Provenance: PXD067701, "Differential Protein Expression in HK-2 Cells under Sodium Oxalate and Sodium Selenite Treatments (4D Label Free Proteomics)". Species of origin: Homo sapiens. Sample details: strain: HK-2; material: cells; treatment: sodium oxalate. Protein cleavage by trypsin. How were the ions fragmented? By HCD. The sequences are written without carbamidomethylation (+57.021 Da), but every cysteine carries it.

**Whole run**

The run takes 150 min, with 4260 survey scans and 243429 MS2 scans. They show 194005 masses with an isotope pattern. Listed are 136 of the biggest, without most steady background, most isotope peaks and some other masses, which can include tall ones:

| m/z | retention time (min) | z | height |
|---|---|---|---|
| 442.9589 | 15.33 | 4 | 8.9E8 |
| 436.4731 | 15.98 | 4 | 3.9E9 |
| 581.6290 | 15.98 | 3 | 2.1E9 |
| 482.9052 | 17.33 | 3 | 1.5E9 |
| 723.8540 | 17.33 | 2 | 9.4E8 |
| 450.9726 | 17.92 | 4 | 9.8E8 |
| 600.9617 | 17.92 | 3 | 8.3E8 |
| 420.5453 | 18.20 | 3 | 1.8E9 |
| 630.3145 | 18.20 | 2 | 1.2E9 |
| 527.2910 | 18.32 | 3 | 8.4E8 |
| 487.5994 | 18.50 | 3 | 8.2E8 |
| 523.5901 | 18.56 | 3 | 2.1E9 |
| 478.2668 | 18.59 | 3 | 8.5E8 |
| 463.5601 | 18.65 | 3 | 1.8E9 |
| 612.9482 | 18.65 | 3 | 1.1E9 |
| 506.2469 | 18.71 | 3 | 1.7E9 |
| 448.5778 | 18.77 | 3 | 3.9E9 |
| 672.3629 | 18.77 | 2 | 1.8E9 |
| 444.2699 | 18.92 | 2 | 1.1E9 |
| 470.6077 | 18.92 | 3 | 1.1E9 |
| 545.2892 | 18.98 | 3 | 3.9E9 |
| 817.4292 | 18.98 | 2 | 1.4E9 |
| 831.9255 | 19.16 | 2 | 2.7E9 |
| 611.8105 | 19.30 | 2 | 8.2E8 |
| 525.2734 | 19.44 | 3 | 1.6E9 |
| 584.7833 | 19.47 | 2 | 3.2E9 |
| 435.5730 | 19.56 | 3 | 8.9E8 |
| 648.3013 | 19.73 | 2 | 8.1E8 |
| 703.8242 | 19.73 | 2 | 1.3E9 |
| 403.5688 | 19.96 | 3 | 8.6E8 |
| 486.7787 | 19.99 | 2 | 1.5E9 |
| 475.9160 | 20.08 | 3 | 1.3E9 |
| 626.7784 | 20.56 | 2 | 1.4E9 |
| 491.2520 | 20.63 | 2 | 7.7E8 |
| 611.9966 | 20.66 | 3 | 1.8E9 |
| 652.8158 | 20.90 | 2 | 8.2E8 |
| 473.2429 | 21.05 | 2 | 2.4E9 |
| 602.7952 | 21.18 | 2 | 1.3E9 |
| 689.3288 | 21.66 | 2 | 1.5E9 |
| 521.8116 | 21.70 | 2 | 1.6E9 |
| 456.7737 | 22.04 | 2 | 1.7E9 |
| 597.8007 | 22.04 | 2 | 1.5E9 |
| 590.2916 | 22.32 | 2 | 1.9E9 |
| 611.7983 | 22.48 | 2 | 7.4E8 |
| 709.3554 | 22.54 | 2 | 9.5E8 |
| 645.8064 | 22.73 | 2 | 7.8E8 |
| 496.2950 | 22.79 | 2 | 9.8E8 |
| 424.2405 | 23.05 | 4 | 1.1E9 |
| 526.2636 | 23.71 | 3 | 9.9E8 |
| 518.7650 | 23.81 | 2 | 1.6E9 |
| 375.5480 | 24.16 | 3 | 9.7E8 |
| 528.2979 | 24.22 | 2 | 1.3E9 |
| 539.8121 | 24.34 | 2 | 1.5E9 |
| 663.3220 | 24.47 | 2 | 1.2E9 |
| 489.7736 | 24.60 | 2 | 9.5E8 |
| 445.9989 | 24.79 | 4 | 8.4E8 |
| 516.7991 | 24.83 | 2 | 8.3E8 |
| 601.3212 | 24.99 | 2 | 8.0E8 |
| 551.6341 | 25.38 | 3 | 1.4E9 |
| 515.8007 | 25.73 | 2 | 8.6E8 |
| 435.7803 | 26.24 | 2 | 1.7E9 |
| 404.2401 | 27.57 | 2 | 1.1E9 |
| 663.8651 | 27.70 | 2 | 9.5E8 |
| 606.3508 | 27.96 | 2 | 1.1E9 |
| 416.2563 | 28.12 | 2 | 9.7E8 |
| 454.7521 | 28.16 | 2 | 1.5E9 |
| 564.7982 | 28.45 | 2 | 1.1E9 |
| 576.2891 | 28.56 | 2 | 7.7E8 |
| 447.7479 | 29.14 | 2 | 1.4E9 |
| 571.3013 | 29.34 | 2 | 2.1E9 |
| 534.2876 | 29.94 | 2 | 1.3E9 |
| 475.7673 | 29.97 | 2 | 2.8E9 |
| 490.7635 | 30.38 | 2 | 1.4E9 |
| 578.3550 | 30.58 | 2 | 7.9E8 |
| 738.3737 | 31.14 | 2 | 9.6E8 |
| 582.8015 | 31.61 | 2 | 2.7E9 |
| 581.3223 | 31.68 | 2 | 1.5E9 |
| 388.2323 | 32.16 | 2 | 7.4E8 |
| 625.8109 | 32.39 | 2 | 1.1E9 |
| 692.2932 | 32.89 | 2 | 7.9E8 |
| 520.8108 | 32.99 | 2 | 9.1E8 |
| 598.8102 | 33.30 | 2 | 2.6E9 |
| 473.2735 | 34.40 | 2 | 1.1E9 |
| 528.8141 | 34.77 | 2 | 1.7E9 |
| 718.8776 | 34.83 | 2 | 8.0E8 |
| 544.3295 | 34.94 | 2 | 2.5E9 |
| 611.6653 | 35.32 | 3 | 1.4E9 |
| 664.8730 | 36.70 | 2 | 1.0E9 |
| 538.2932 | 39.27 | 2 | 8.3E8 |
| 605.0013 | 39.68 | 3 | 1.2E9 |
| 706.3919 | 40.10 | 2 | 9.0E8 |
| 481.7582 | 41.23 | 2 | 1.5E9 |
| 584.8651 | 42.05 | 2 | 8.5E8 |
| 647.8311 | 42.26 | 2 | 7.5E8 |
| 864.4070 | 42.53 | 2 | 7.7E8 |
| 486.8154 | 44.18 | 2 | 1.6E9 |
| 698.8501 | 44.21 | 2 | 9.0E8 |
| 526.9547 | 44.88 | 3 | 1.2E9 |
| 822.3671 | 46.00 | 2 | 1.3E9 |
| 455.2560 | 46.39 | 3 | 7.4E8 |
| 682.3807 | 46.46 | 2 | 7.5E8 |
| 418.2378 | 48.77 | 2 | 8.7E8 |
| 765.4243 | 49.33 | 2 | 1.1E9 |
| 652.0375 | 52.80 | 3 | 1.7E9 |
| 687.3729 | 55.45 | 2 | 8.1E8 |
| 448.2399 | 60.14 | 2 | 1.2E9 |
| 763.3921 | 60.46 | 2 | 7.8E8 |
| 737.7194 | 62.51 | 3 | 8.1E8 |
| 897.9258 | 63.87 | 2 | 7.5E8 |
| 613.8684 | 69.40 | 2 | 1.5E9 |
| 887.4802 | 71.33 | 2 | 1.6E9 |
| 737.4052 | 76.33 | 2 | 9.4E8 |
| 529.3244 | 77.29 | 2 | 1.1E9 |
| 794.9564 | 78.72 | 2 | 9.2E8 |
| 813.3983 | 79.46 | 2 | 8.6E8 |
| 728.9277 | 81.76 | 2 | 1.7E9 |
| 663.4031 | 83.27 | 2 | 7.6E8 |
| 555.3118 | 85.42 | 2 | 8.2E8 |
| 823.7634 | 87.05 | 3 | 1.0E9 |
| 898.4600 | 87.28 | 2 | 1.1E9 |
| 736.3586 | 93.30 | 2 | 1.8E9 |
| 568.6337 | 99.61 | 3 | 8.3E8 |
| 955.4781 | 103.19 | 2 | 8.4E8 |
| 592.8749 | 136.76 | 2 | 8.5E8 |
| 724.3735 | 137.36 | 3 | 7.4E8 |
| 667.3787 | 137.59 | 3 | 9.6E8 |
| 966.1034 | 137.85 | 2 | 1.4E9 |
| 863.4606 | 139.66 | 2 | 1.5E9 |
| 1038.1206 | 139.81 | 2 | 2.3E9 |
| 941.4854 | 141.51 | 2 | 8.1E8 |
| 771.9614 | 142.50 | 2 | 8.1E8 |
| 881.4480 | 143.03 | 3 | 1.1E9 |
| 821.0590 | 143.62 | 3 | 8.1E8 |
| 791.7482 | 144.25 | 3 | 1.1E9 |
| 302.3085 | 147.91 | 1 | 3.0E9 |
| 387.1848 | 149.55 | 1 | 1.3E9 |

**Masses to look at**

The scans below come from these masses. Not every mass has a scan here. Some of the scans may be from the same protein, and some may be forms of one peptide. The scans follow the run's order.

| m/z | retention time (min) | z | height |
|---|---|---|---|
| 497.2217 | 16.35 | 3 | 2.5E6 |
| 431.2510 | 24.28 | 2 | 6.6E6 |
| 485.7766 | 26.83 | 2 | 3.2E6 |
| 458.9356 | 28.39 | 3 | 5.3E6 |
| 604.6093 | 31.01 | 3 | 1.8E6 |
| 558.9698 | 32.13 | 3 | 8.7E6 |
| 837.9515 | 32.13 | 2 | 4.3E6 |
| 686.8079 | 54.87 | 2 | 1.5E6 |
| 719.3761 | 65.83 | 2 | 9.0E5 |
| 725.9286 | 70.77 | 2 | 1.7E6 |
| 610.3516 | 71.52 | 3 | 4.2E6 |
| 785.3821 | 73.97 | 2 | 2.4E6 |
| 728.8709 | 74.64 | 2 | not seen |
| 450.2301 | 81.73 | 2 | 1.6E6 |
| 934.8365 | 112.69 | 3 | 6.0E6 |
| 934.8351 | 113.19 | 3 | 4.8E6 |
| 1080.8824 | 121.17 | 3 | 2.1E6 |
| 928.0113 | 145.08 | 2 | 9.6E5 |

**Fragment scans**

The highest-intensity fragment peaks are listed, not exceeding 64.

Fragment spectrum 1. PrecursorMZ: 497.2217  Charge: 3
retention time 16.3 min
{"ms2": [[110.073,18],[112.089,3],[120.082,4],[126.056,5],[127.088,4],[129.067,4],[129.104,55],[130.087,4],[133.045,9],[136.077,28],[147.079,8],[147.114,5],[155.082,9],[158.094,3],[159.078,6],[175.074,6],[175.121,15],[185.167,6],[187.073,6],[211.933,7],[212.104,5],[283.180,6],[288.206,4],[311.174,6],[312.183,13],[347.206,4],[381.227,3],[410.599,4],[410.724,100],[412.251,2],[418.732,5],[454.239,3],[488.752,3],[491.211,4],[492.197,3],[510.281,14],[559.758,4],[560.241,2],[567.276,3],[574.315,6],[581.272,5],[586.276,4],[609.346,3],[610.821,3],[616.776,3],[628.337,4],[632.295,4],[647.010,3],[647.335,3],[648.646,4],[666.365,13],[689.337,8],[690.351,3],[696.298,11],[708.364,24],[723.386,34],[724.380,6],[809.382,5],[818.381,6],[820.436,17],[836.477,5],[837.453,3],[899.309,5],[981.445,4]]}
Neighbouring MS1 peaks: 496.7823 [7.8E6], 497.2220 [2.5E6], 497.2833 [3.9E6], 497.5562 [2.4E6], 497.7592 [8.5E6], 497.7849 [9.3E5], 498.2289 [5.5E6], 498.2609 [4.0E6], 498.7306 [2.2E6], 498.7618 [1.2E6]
Peak annotations: y1+ +R = 175.121, y2+ +H = 312.183, y4+ +YV = 574.315, y5+ +D = 689.337, y6+ +E = 818.381, y7+ +Y = 981.445, y8++ +H = 559.758, y9++ +N = 616.776, y1-NH3+ = 158.094, b7-NH3+ = 899.309, a1+ = 133.045, parent-H2O+++ = 491.211, immonium H = 110.073, immonium R-NH3 = 112.089, immonium Y = 136.077
Proposed sequence: CPNHYEDYVHR [confident]

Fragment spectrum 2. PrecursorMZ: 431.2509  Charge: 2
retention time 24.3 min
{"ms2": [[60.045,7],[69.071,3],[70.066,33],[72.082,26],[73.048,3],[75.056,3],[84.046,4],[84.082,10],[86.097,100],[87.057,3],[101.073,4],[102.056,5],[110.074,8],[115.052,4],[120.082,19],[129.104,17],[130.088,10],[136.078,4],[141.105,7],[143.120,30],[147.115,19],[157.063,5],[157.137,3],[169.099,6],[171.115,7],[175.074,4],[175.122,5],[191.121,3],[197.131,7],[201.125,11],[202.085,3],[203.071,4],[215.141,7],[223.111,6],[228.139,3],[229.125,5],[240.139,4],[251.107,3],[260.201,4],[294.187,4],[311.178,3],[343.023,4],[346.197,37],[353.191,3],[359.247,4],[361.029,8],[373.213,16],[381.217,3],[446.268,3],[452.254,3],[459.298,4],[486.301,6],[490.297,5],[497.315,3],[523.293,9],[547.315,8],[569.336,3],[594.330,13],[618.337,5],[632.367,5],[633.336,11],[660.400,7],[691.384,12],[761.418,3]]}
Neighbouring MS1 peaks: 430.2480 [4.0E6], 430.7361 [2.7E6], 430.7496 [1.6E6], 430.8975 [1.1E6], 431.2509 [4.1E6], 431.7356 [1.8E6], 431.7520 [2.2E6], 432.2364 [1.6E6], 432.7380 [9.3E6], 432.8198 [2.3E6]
Peak annotations: y1+ +K = 147.115, y2+ +F = 294.187, y3+ +S = 381.217, y4+ +A = 452.254, y5+ +A = 523.293, y6+ +A = 594.330, y7+ +P = 691.384, y7++ = 346.197, b2+ +GI = 171.115, y1-H2O+ = 129.104, y1-NH3+ = 130.088, a2+ = 143.120, int(PA-CO) = 141.105, int(PA) = 169.099, int(PAA) = 240.139, immonium S = 60.045, immonium P = 70.066, immonium K-NH3 = 84.082, immonium L/I = 86.097, immonium F = 120.082
Proposed sequence: GIPAAASFK [confident]

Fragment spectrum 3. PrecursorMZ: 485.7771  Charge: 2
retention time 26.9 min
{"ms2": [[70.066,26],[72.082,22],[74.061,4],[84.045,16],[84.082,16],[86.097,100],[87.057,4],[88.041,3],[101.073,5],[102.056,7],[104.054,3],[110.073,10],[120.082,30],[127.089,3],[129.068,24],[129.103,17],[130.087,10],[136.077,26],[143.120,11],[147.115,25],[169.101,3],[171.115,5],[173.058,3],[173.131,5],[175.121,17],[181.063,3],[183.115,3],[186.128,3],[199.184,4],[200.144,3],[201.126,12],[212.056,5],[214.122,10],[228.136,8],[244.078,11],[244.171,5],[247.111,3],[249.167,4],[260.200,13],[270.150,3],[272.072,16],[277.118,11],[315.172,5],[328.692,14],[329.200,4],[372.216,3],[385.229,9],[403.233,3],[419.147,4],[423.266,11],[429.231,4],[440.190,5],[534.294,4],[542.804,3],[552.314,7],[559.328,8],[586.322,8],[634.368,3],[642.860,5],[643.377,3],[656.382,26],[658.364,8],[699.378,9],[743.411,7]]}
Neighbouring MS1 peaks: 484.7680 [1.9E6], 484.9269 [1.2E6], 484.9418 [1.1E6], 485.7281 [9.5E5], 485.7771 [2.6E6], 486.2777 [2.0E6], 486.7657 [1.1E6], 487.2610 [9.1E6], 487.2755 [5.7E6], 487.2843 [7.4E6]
Peak annotations: y1+ +R = 175.121, y3+ +LD = 403.233, y5+ +GV = 559.328, y6+ +P = 656.382, y6++ = 328.692, y7+ +S = 743.411, y7++ = 372.216, b3+ +GGL = 228.136, b4+ +S = 315.172, y3-H2O+ = 385.229, a2+ = 87.057, a3+ = 200.144, immonium P = 70.066, immonium V = 72.082, immonium L/I = 86.097, immonium D = 88.041
Proposed sequence: GGLSPGVLDR [confident]

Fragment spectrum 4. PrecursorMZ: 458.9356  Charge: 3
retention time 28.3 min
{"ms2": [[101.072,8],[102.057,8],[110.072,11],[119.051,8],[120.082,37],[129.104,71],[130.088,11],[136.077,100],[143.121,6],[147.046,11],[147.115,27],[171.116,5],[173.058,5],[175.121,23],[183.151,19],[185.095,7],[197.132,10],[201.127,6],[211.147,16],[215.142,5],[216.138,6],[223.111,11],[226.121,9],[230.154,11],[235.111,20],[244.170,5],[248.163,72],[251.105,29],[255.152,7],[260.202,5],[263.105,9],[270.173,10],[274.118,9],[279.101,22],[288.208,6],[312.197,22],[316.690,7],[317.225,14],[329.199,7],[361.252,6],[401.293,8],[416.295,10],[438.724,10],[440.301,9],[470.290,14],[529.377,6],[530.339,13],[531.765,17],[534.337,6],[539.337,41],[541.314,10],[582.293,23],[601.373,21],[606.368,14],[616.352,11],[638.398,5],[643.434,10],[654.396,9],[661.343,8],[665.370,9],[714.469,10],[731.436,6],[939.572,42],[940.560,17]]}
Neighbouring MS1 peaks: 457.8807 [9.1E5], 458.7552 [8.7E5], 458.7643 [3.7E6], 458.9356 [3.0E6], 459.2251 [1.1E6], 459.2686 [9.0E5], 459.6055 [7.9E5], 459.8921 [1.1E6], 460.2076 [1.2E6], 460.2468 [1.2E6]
Peak annotations: y1+ +R = 175.121, y2+ +I = 288.208, y3+ +I = 401.293, y4+ +E = 530.339, y5+ +A = 601.373, y6+ +I = 714.469, y8+ +PQ = 939.572, y8++ = 470.290, y9++ +K = 534.337, y11++ +GS = 606.368, b6+ = 661.343, immonium Q = 101.072, immonium E = 102.057, immonium Y = 136.077
Proposed sequence: YGSKPQIAEIIR [confident]

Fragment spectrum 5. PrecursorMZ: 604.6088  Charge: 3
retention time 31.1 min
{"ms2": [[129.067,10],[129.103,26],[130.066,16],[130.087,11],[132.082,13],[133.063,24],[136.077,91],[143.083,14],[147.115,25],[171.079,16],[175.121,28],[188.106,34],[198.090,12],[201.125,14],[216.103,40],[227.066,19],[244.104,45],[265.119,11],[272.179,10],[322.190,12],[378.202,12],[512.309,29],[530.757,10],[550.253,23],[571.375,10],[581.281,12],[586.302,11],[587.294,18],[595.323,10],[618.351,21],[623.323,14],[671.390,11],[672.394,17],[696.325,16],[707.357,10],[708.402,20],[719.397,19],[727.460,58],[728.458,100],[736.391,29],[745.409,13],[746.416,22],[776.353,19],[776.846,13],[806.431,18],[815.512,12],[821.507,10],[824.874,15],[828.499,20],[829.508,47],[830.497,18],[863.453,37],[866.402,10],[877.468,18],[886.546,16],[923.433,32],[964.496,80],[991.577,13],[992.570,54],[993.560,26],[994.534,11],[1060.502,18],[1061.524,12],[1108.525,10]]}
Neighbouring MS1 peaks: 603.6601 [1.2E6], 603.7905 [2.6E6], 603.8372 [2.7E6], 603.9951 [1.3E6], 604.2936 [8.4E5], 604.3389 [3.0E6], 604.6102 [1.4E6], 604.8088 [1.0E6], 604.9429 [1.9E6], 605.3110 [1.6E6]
Peak annotations: y1+ +R = 175.121, y4+ +QYD = 581.281, y7+ +GID = 866.402, y8+ +G = 923.433, y9+ +H = 1060.502, y9++ = 530.757, y10++ +L = 587.294, y12++ +MS = 696.325, y13++ +C = 776.353, y14++ +P = 824.874, y14+++ = 550.253, immonium Y = 136.077
Proposed sequence: YPCMSLHGGIDQYDR [fairly confident]

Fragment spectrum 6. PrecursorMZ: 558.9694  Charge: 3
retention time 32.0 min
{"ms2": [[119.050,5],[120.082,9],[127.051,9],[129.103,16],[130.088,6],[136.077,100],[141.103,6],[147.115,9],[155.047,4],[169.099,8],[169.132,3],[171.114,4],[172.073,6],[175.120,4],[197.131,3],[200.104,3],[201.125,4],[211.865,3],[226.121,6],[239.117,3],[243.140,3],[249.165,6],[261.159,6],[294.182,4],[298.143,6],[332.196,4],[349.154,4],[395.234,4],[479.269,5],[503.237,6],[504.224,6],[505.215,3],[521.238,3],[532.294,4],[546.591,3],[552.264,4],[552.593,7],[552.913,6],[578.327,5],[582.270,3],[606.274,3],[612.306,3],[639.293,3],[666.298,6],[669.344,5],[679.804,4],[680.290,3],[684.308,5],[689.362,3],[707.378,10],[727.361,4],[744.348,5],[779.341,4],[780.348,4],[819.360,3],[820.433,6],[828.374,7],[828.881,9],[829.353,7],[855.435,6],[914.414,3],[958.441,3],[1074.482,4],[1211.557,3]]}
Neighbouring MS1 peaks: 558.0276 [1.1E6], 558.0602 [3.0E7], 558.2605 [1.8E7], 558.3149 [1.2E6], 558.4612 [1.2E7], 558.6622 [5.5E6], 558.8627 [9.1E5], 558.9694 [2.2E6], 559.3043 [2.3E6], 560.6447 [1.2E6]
Peak annotations: y1+ +K = 147.115, y2+ +N = 261.159, y3+ +A = 332.196, y4+ +F = 479.269, y5+ +V = 578.327, y6+ +E = 707.378, b7+ = 727.361, b8+ +Q = 855.435, y1-H2O+ = 129.103, y1-NH3+ = 130.088, y6-H2O+ = 689.362, b2-H2O+ = 226.121, immonium F = 120.082
Proposed sequence: DKPVTGEQIEVFANK [confident]
Further peaks fit a co-eluting peptide: QATYGYYLGNPAEFHDSSDHHTFK (5+, m/z 557.86): b2+ = 200.104, y2+ = 294.182, y3+ = 395.234, b5+ = 521.238, y4+ = 532.294, b6+ = 684.308, y8+ = 958.441

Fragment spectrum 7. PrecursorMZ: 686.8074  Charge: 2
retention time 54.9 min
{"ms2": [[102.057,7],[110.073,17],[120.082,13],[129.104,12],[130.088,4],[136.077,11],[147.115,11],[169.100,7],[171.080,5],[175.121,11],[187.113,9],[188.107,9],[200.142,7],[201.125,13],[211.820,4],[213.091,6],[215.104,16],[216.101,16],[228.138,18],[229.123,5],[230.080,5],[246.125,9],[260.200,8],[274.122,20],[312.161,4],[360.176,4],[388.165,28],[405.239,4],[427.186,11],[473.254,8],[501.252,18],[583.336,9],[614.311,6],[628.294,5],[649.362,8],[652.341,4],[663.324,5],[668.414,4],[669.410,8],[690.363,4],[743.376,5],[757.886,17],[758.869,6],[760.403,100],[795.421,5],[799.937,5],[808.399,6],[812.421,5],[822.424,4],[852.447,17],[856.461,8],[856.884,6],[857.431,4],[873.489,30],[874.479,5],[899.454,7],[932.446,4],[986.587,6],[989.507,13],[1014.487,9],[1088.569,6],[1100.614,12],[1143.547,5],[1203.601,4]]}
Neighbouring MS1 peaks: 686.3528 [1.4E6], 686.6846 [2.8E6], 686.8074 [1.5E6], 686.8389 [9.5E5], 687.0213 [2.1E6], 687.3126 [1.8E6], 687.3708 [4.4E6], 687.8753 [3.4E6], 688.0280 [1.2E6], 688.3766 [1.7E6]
Peak annotations: y1+ +R = 175.121, y5+ = 649.362, y6+ +Y = 812.421, y7+ +S = 899.454, y8+ +D = 1014.487, b2+ +DN = 230.080, immonium E = 102.057, immonium Y = 136.077
Proposed sequence: DNEDSYMLVMR [fairly confident]

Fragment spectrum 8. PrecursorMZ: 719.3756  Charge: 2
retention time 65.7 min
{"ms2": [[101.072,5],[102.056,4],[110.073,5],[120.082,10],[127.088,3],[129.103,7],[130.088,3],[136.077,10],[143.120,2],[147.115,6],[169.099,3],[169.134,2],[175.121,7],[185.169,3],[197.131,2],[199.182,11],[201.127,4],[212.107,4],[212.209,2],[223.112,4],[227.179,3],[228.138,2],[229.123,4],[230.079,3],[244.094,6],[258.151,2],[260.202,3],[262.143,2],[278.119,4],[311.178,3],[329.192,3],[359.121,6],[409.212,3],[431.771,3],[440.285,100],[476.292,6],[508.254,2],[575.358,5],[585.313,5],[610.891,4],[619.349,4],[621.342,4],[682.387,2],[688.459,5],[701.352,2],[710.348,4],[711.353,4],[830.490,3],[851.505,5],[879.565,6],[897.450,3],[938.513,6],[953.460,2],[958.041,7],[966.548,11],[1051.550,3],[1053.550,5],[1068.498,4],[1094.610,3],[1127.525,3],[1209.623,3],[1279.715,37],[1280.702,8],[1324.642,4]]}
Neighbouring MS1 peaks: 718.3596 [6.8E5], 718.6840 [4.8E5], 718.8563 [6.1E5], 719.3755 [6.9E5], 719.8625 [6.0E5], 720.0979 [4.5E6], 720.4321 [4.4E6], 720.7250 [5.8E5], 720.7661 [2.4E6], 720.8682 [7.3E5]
Peak annotations: y1+ +R = 175.121, y4+ +SLT = 476.292, y5+ +V = 575.358, y7+ +YL = 851.505, y8+ +D = 966.548, y9+ +Q = 1094.610, y10+ +D = 1209.623, y11+ +D = 1324.642, b2+ +ID = 229.123, a2+ = 201.127, immonium Q = 101.072, immonium Y = 136.077
Proposed sequence: IDDQDYLVSLTR [fairly confident]

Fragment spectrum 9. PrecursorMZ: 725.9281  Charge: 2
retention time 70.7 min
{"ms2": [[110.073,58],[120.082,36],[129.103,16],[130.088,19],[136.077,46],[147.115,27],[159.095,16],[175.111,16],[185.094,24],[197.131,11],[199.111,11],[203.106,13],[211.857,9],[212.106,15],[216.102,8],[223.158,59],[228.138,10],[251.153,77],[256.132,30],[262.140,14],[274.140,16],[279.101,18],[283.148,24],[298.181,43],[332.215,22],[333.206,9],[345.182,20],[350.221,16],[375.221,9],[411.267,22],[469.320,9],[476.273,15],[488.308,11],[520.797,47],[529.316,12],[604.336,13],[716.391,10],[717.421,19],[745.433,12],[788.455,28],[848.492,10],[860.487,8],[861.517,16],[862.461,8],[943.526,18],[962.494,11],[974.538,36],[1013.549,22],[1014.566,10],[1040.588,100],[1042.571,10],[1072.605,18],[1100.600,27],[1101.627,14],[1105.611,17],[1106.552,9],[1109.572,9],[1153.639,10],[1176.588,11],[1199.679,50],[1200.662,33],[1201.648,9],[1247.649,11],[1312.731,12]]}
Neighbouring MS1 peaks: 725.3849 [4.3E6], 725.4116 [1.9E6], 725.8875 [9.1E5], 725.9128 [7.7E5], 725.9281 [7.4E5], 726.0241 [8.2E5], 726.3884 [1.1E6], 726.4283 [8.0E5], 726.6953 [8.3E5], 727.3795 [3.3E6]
Peak annotations: y6+ = 745.433, y8+ +PT = 943.526, y9+ +P = 1040.588, y9++ = 520.797, b2+ +TP = 199.111, b3+ +V = 298.181, b4+ +L = 411.267, parent-NH3++ = 717.421
Proposed sequence: TPVLPPTITDQIR [leaning]

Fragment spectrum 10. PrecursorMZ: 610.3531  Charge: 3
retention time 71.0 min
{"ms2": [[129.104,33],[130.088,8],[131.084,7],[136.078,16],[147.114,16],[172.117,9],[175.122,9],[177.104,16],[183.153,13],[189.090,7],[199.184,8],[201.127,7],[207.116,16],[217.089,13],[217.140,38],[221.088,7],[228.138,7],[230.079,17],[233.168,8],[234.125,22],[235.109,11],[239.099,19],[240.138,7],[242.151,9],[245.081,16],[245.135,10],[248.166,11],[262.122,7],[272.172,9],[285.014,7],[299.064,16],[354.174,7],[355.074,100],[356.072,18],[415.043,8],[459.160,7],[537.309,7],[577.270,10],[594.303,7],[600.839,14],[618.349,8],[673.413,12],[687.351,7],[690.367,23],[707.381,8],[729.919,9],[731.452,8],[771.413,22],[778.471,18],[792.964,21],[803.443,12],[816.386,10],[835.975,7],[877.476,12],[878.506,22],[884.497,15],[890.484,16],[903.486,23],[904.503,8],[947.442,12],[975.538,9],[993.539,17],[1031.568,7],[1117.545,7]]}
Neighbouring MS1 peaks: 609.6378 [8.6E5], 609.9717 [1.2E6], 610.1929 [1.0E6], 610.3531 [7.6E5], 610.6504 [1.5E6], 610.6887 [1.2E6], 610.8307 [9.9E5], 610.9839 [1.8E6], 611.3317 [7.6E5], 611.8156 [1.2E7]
Peak annotations: y1+ +K = 147.114, y9+ = 903.486, y10+ +K = 1031.568, y15++ = 792.964, b2+ +MI = 245.135, y1-H2O+ = 129.104, y1-NH3+ = 130.088, a2+ = 217.140
Proposed sequence: MIVNNLLKPISVEGSSK [leaning]

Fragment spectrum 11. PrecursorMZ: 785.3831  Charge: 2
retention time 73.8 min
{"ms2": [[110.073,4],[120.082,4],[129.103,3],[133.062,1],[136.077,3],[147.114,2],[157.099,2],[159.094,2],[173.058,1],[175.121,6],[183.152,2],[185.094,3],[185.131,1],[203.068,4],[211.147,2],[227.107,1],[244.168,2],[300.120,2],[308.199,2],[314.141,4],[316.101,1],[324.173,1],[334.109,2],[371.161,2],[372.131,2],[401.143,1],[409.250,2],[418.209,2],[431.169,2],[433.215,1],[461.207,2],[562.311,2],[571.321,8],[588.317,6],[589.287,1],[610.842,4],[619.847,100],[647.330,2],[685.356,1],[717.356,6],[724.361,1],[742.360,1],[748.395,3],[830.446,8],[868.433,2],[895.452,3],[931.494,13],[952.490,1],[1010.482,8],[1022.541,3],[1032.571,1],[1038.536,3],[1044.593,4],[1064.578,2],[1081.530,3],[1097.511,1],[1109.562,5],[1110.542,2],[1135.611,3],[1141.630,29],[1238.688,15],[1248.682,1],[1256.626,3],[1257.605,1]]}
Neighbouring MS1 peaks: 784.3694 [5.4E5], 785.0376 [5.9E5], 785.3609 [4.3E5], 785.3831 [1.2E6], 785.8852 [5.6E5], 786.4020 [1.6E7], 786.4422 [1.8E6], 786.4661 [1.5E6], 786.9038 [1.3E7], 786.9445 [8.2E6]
Peak annotations: y1+ +R = 175.121, y5+ = 647.330, y6+ +T = 748.395, y7+ +F = 895.452, y8+ +D = 1010.482, y9+ +V = 1109.562, y10+ +F = 1256.626, b2+ +SP = 185.094, b3+ +E = 314.141, b4+ +F = 461.207, a2+ = 157.099, a4+ = 433.215, immonium F = 120.082
Proposed sequence: SPEFVDFTAQCLR [fairly confident]

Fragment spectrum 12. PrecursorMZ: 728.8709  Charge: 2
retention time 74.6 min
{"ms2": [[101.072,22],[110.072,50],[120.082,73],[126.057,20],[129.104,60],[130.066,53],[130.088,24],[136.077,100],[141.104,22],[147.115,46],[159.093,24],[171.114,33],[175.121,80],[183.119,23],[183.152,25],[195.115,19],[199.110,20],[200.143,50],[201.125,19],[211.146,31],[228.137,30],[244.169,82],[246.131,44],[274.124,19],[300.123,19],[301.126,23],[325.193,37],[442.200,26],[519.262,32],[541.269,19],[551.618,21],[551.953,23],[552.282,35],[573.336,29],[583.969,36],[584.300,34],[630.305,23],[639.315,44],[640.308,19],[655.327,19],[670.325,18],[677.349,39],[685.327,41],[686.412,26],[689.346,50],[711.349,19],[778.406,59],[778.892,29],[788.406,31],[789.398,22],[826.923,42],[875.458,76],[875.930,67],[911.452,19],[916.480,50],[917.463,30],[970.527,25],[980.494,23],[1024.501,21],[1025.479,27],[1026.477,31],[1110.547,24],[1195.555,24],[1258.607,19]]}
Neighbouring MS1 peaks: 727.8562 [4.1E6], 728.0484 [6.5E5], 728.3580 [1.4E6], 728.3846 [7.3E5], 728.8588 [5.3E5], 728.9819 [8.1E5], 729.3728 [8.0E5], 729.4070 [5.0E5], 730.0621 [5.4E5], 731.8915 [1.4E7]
Peak annotations: y1+ +R = 175.121, y4+ +FTE = 552.282, y5+ +H = 689.346, y6+ +V = 788.406, y7+ +Q = 916.480, b2+ +PT = 199.110, b4+ +EN = 442.200, b5+ +V = 541.269, a2+ = 171.114, immonium Q = 101.072, immonium H = 110.072, immonium F = 120.082
Proposed sequence: PTENVQVHFTER [confident]

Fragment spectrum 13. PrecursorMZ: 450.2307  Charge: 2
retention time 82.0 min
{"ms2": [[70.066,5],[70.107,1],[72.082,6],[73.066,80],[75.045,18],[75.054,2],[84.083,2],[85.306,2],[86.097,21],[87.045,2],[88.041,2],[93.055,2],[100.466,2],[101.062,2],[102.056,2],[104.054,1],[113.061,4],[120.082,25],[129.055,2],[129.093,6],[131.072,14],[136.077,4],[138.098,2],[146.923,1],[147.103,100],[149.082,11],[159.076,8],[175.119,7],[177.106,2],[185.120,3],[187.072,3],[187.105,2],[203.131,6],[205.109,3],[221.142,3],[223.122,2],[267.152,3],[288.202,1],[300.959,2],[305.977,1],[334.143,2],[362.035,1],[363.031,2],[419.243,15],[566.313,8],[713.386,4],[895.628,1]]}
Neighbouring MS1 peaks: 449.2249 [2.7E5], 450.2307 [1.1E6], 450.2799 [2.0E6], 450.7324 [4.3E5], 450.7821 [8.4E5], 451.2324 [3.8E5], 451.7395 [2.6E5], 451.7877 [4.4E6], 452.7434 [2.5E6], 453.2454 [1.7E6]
Peak annotations: no ion series assigned
Proposed sequence: unidentified

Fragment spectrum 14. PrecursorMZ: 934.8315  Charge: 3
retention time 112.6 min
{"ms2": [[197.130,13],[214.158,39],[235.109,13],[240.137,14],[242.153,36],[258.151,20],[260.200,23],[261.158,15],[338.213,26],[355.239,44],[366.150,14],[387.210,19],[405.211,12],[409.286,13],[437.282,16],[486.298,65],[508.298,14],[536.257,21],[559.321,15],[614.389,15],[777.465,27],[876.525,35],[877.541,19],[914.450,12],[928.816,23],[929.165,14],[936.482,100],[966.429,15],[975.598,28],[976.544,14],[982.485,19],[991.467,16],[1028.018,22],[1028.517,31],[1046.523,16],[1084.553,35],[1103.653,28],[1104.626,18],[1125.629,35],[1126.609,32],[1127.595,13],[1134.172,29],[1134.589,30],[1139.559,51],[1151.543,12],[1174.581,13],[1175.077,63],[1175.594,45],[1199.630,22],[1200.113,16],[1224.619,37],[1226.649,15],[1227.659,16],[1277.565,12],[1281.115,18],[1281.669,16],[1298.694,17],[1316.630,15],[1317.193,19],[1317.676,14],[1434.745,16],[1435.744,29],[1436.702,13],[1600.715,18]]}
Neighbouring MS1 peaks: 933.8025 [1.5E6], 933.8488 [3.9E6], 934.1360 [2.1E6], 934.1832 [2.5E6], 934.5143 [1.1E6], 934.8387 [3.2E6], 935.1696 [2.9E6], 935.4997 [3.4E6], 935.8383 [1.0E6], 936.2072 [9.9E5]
Peak annotations: y2+ +NK = 261.158, y5+ +NAL = 559.321, y10+ = 1126.609, y11+ +T = 1227.659, y12+ +A = 1298.694, y13+ +H = 1435.744, y18++ = 982.485, y19++ +Q = 1046.523, y20++ +W = 1139.559, y21++ +A = 1175.077, y22++ +V = 1224.619, b2+ +QL = 242.153, b3+ +L = 355.239, y12-NH3+ = 1281.669, b3-NH3+ = 338.213, b4-NH3+ = 437.282, b8-H2O+ = 936.482, a2+ = 214.158, parent-H2O+++ = 928.816
Proposed sequence: QLLVAWQDQEGVHATPEN[+0.9840]LINALNK [fairly confident]

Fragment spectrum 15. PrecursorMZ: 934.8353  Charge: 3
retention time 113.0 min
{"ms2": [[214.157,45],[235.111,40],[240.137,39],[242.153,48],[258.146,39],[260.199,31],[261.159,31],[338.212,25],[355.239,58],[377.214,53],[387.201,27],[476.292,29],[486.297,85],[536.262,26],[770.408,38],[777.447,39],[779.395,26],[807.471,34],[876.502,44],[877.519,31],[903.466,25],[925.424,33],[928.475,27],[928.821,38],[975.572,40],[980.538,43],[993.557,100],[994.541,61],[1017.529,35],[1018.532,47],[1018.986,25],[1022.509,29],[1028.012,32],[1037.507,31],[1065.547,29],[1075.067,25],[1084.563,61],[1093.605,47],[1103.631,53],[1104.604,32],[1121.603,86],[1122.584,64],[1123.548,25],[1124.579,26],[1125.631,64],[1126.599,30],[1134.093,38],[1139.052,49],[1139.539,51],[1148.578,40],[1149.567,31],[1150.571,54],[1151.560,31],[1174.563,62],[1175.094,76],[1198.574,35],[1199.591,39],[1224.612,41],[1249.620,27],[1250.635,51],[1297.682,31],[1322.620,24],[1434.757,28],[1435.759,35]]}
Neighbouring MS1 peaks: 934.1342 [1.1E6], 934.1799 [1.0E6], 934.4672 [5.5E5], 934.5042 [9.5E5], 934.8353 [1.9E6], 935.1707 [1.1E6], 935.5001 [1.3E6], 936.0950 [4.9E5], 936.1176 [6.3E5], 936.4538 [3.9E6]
Peak annotations: y2+ +NK = 261.159, y10+ = 1125.631, y13+ +HAT = 1434.757, y21++ = 1175.094, y22++ +V = 1224.612, b2+ +QL = 242.153, b3+ +L = 355.239, b20++ = 1122.584, y19-H2O++ = 1037.507, b3-NH3+ = 338.212, b9-H2O+ = 1065.547, a2+ = 214.157, parent-H2O+++ = 928.821, y13+ isotope = 1435.759
Proposed sequence: QLLVAWQ[+0.9840]DQEGVHATPENLINALNK [doubtful]; else QLLVAWQDQ[+0.9840]EGVHATPENLINALNK [doubtful]; else QLLVAWQDQEGVHATPEN[+0.9840]LINALNK [doubtful]; else QLLVAWQDQEGVHATPENLIN[+0.9840]ALNK [doubtful]
Too few site-determining ions to place the modification firmly.

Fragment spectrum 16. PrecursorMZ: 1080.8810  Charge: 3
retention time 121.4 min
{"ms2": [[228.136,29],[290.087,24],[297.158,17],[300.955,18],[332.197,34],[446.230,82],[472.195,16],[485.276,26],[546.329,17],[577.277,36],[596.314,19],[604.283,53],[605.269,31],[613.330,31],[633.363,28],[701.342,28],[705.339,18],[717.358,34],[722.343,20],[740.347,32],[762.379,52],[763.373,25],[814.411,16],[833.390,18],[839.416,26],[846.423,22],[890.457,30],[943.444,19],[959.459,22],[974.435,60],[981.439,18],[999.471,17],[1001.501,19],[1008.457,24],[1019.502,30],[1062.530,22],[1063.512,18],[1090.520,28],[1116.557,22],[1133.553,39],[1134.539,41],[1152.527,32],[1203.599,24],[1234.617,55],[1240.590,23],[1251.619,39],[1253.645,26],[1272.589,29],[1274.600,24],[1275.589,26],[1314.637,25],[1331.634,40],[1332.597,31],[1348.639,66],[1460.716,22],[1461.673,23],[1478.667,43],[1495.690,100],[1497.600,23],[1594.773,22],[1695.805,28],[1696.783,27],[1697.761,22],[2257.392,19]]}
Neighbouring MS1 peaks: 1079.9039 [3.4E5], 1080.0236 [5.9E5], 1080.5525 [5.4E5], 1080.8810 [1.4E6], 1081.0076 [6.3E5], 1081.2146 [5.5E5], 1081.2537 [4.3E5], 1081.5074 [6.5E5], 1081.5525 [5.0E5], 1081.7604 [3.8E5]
Peak annotations: y3+ +GQK = 332.197, y5+ +TL = 546.329, y6+ +S = 633.363, y8+ +QE = 890.457, y9+ +E = 1019.502, y10+ +N = 1133.553, y12+ +NT = 1348.639, y13+ +F = 1495.690, y14+ +V = 1594.773, y15+ +T = 1695.805, y23++ = 1314.637, b5+ = 485.276, b6+ +Q = 613.330, b10+ = 1090.520, b11+ +L = 1203.599, y9-H2O+ = 1001.501, y12-NH3+ = 1331.634, y13-NH3+ = 1478.667, y15-H2O++ = 839.416, b6-NH3+ = 596.314, a10+ = 1062.530
Proposed sequence: SGLNLQSQFN[+0.9840]LENVTVFNTNEQESTLGQK [tentative]; else SGLNLQSQ[+0.9840]FNLENVTVFNTNEQESTLGQK [doubtful]; else SGLNLQ[+0.9840]SQFNLENVTVFNTNEQESTLGQK [doubtful]; else SGLNLQSQFNLENVTVFNTNEQESTLGQK isolated at M+1 [doubtful]

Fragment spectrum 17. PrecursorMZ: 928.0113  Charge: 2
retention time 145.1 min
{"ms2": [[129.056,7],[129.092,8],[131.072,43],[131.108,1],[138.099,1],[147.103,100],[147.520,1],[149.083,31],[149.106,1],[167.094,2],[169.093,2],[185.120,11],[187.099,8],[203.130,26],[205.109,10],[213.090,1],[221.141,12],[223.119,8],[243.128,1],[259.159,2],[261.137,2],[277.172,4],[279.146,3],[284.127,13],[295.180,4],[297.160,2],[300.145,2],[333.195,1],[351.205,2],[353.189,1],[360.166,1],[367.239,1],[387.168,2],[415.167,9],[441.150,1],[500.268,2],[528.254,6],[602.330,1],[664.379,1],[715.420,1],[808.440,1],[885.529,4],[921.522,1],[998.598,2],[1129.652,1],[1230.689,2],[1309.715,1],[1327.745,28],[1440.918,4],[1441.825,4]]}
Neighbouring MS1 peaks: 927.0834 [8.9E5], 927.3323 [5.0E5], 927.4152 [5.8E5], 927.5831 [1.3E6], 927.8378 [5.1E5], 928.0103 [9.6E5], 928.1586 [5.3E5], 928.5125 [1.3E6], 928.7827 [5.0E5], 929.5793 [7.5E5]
Peak annotations: y6+ = 602.330, y7+ +L = 715.420, y9+ +GL = 885.529, y10+ +I = 998.598, y11+ +M = 1129.652, y12+ +T = 1230.689, y13+ +P = 1327.745, y13++ = 664.379, b2+ +DP = 213.090, b3+ +A = 284.127, b4+ +M = 415.167, b5+ +L = 528.254, y13-H2O+ = 1309.715
Proposed sequence: DPAMLPTMIGLLAEAGVR [confident]

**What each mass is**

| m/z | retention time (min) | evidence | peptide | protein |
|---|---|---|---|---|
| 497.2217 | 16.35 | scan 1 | CPNHYEDYVHR | DDX46 |
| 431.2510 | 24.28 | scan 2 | GIPAAASFK | ATIC |
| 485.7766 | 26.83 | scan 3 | GGLSPGVLDR | GTF2H4 |
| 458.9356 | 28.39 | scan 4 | YGSKPQIAEIIR | PUM3 |
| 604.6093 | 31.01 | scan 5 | YPCMSLHGGIDQYDR | DDX46 |
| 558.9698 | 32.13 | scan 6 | DKPVTGEQIEVFANK | THOC1 |
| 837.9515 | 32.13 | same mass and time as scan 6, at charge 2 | DKPVTGEQIEVFANK | THOC1 |
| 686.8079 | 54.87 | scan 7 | DNEDSYMLVMR | PIP4K2C |
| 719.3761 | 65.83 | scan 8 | IDDQDYLVSLTR | PIP4K2C |
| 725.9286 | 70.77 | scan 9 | TPVLPPTITDQIR (uncertain) | GTF2H4, if the peptide is right |
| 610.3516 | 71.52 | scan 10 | MIVNNLLKPISVEGSSK (uncertain) | CACYBP, if the peptide is right |
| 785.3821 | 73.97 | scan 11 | SPEFVDFTAQCLR | MAP2K3 |
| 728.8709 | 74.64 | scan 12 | PTENVQVHFTER | CACYBP |
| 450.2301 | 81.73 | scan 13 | not assigned | - |
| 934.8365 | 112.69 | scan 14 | QLLVAWQDQEGVHATPEN[+0.9840]LINALNK | THOC1 |
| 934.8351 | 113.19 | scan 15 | QLLVAWQ[+0.9840]DQEGVHATPENLINALNK (only a guess) | THOC1, if the peptide is right |
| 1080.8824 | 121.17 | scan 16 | SGLNLQSQFN[+0.9840]LENVTVFNTNEQESTLGQK (modification uncertain) | THOC1 |
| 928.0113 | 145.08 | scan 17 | DPAMLPTMIGLLAEAGVR | PHGDH |

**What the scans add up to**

- Scans 1 and 5: 2 peptides of Probable ATP-dependent RNA helicase DDX46 (DDX46, Q7L014). These scans cover residues 644-658 and 696-706 of its 1031 residues.
- Scans 6, 14 and 16: 3 peptides of THO complex subunit 1 (THOC1, Q96FV9). These scans cover residues 173-201, 566-580 and 615-639 of its 657 residues. Scan 15 may belong here too.
- Scans 7 and 8: 2 peptides of Phosphatidylinositol 5-phosphate 4-kinase type-2 gamma (PIP4K2C, Q8TBX8). These scans cover residues 117-128 and 194-204 of its 421 residues.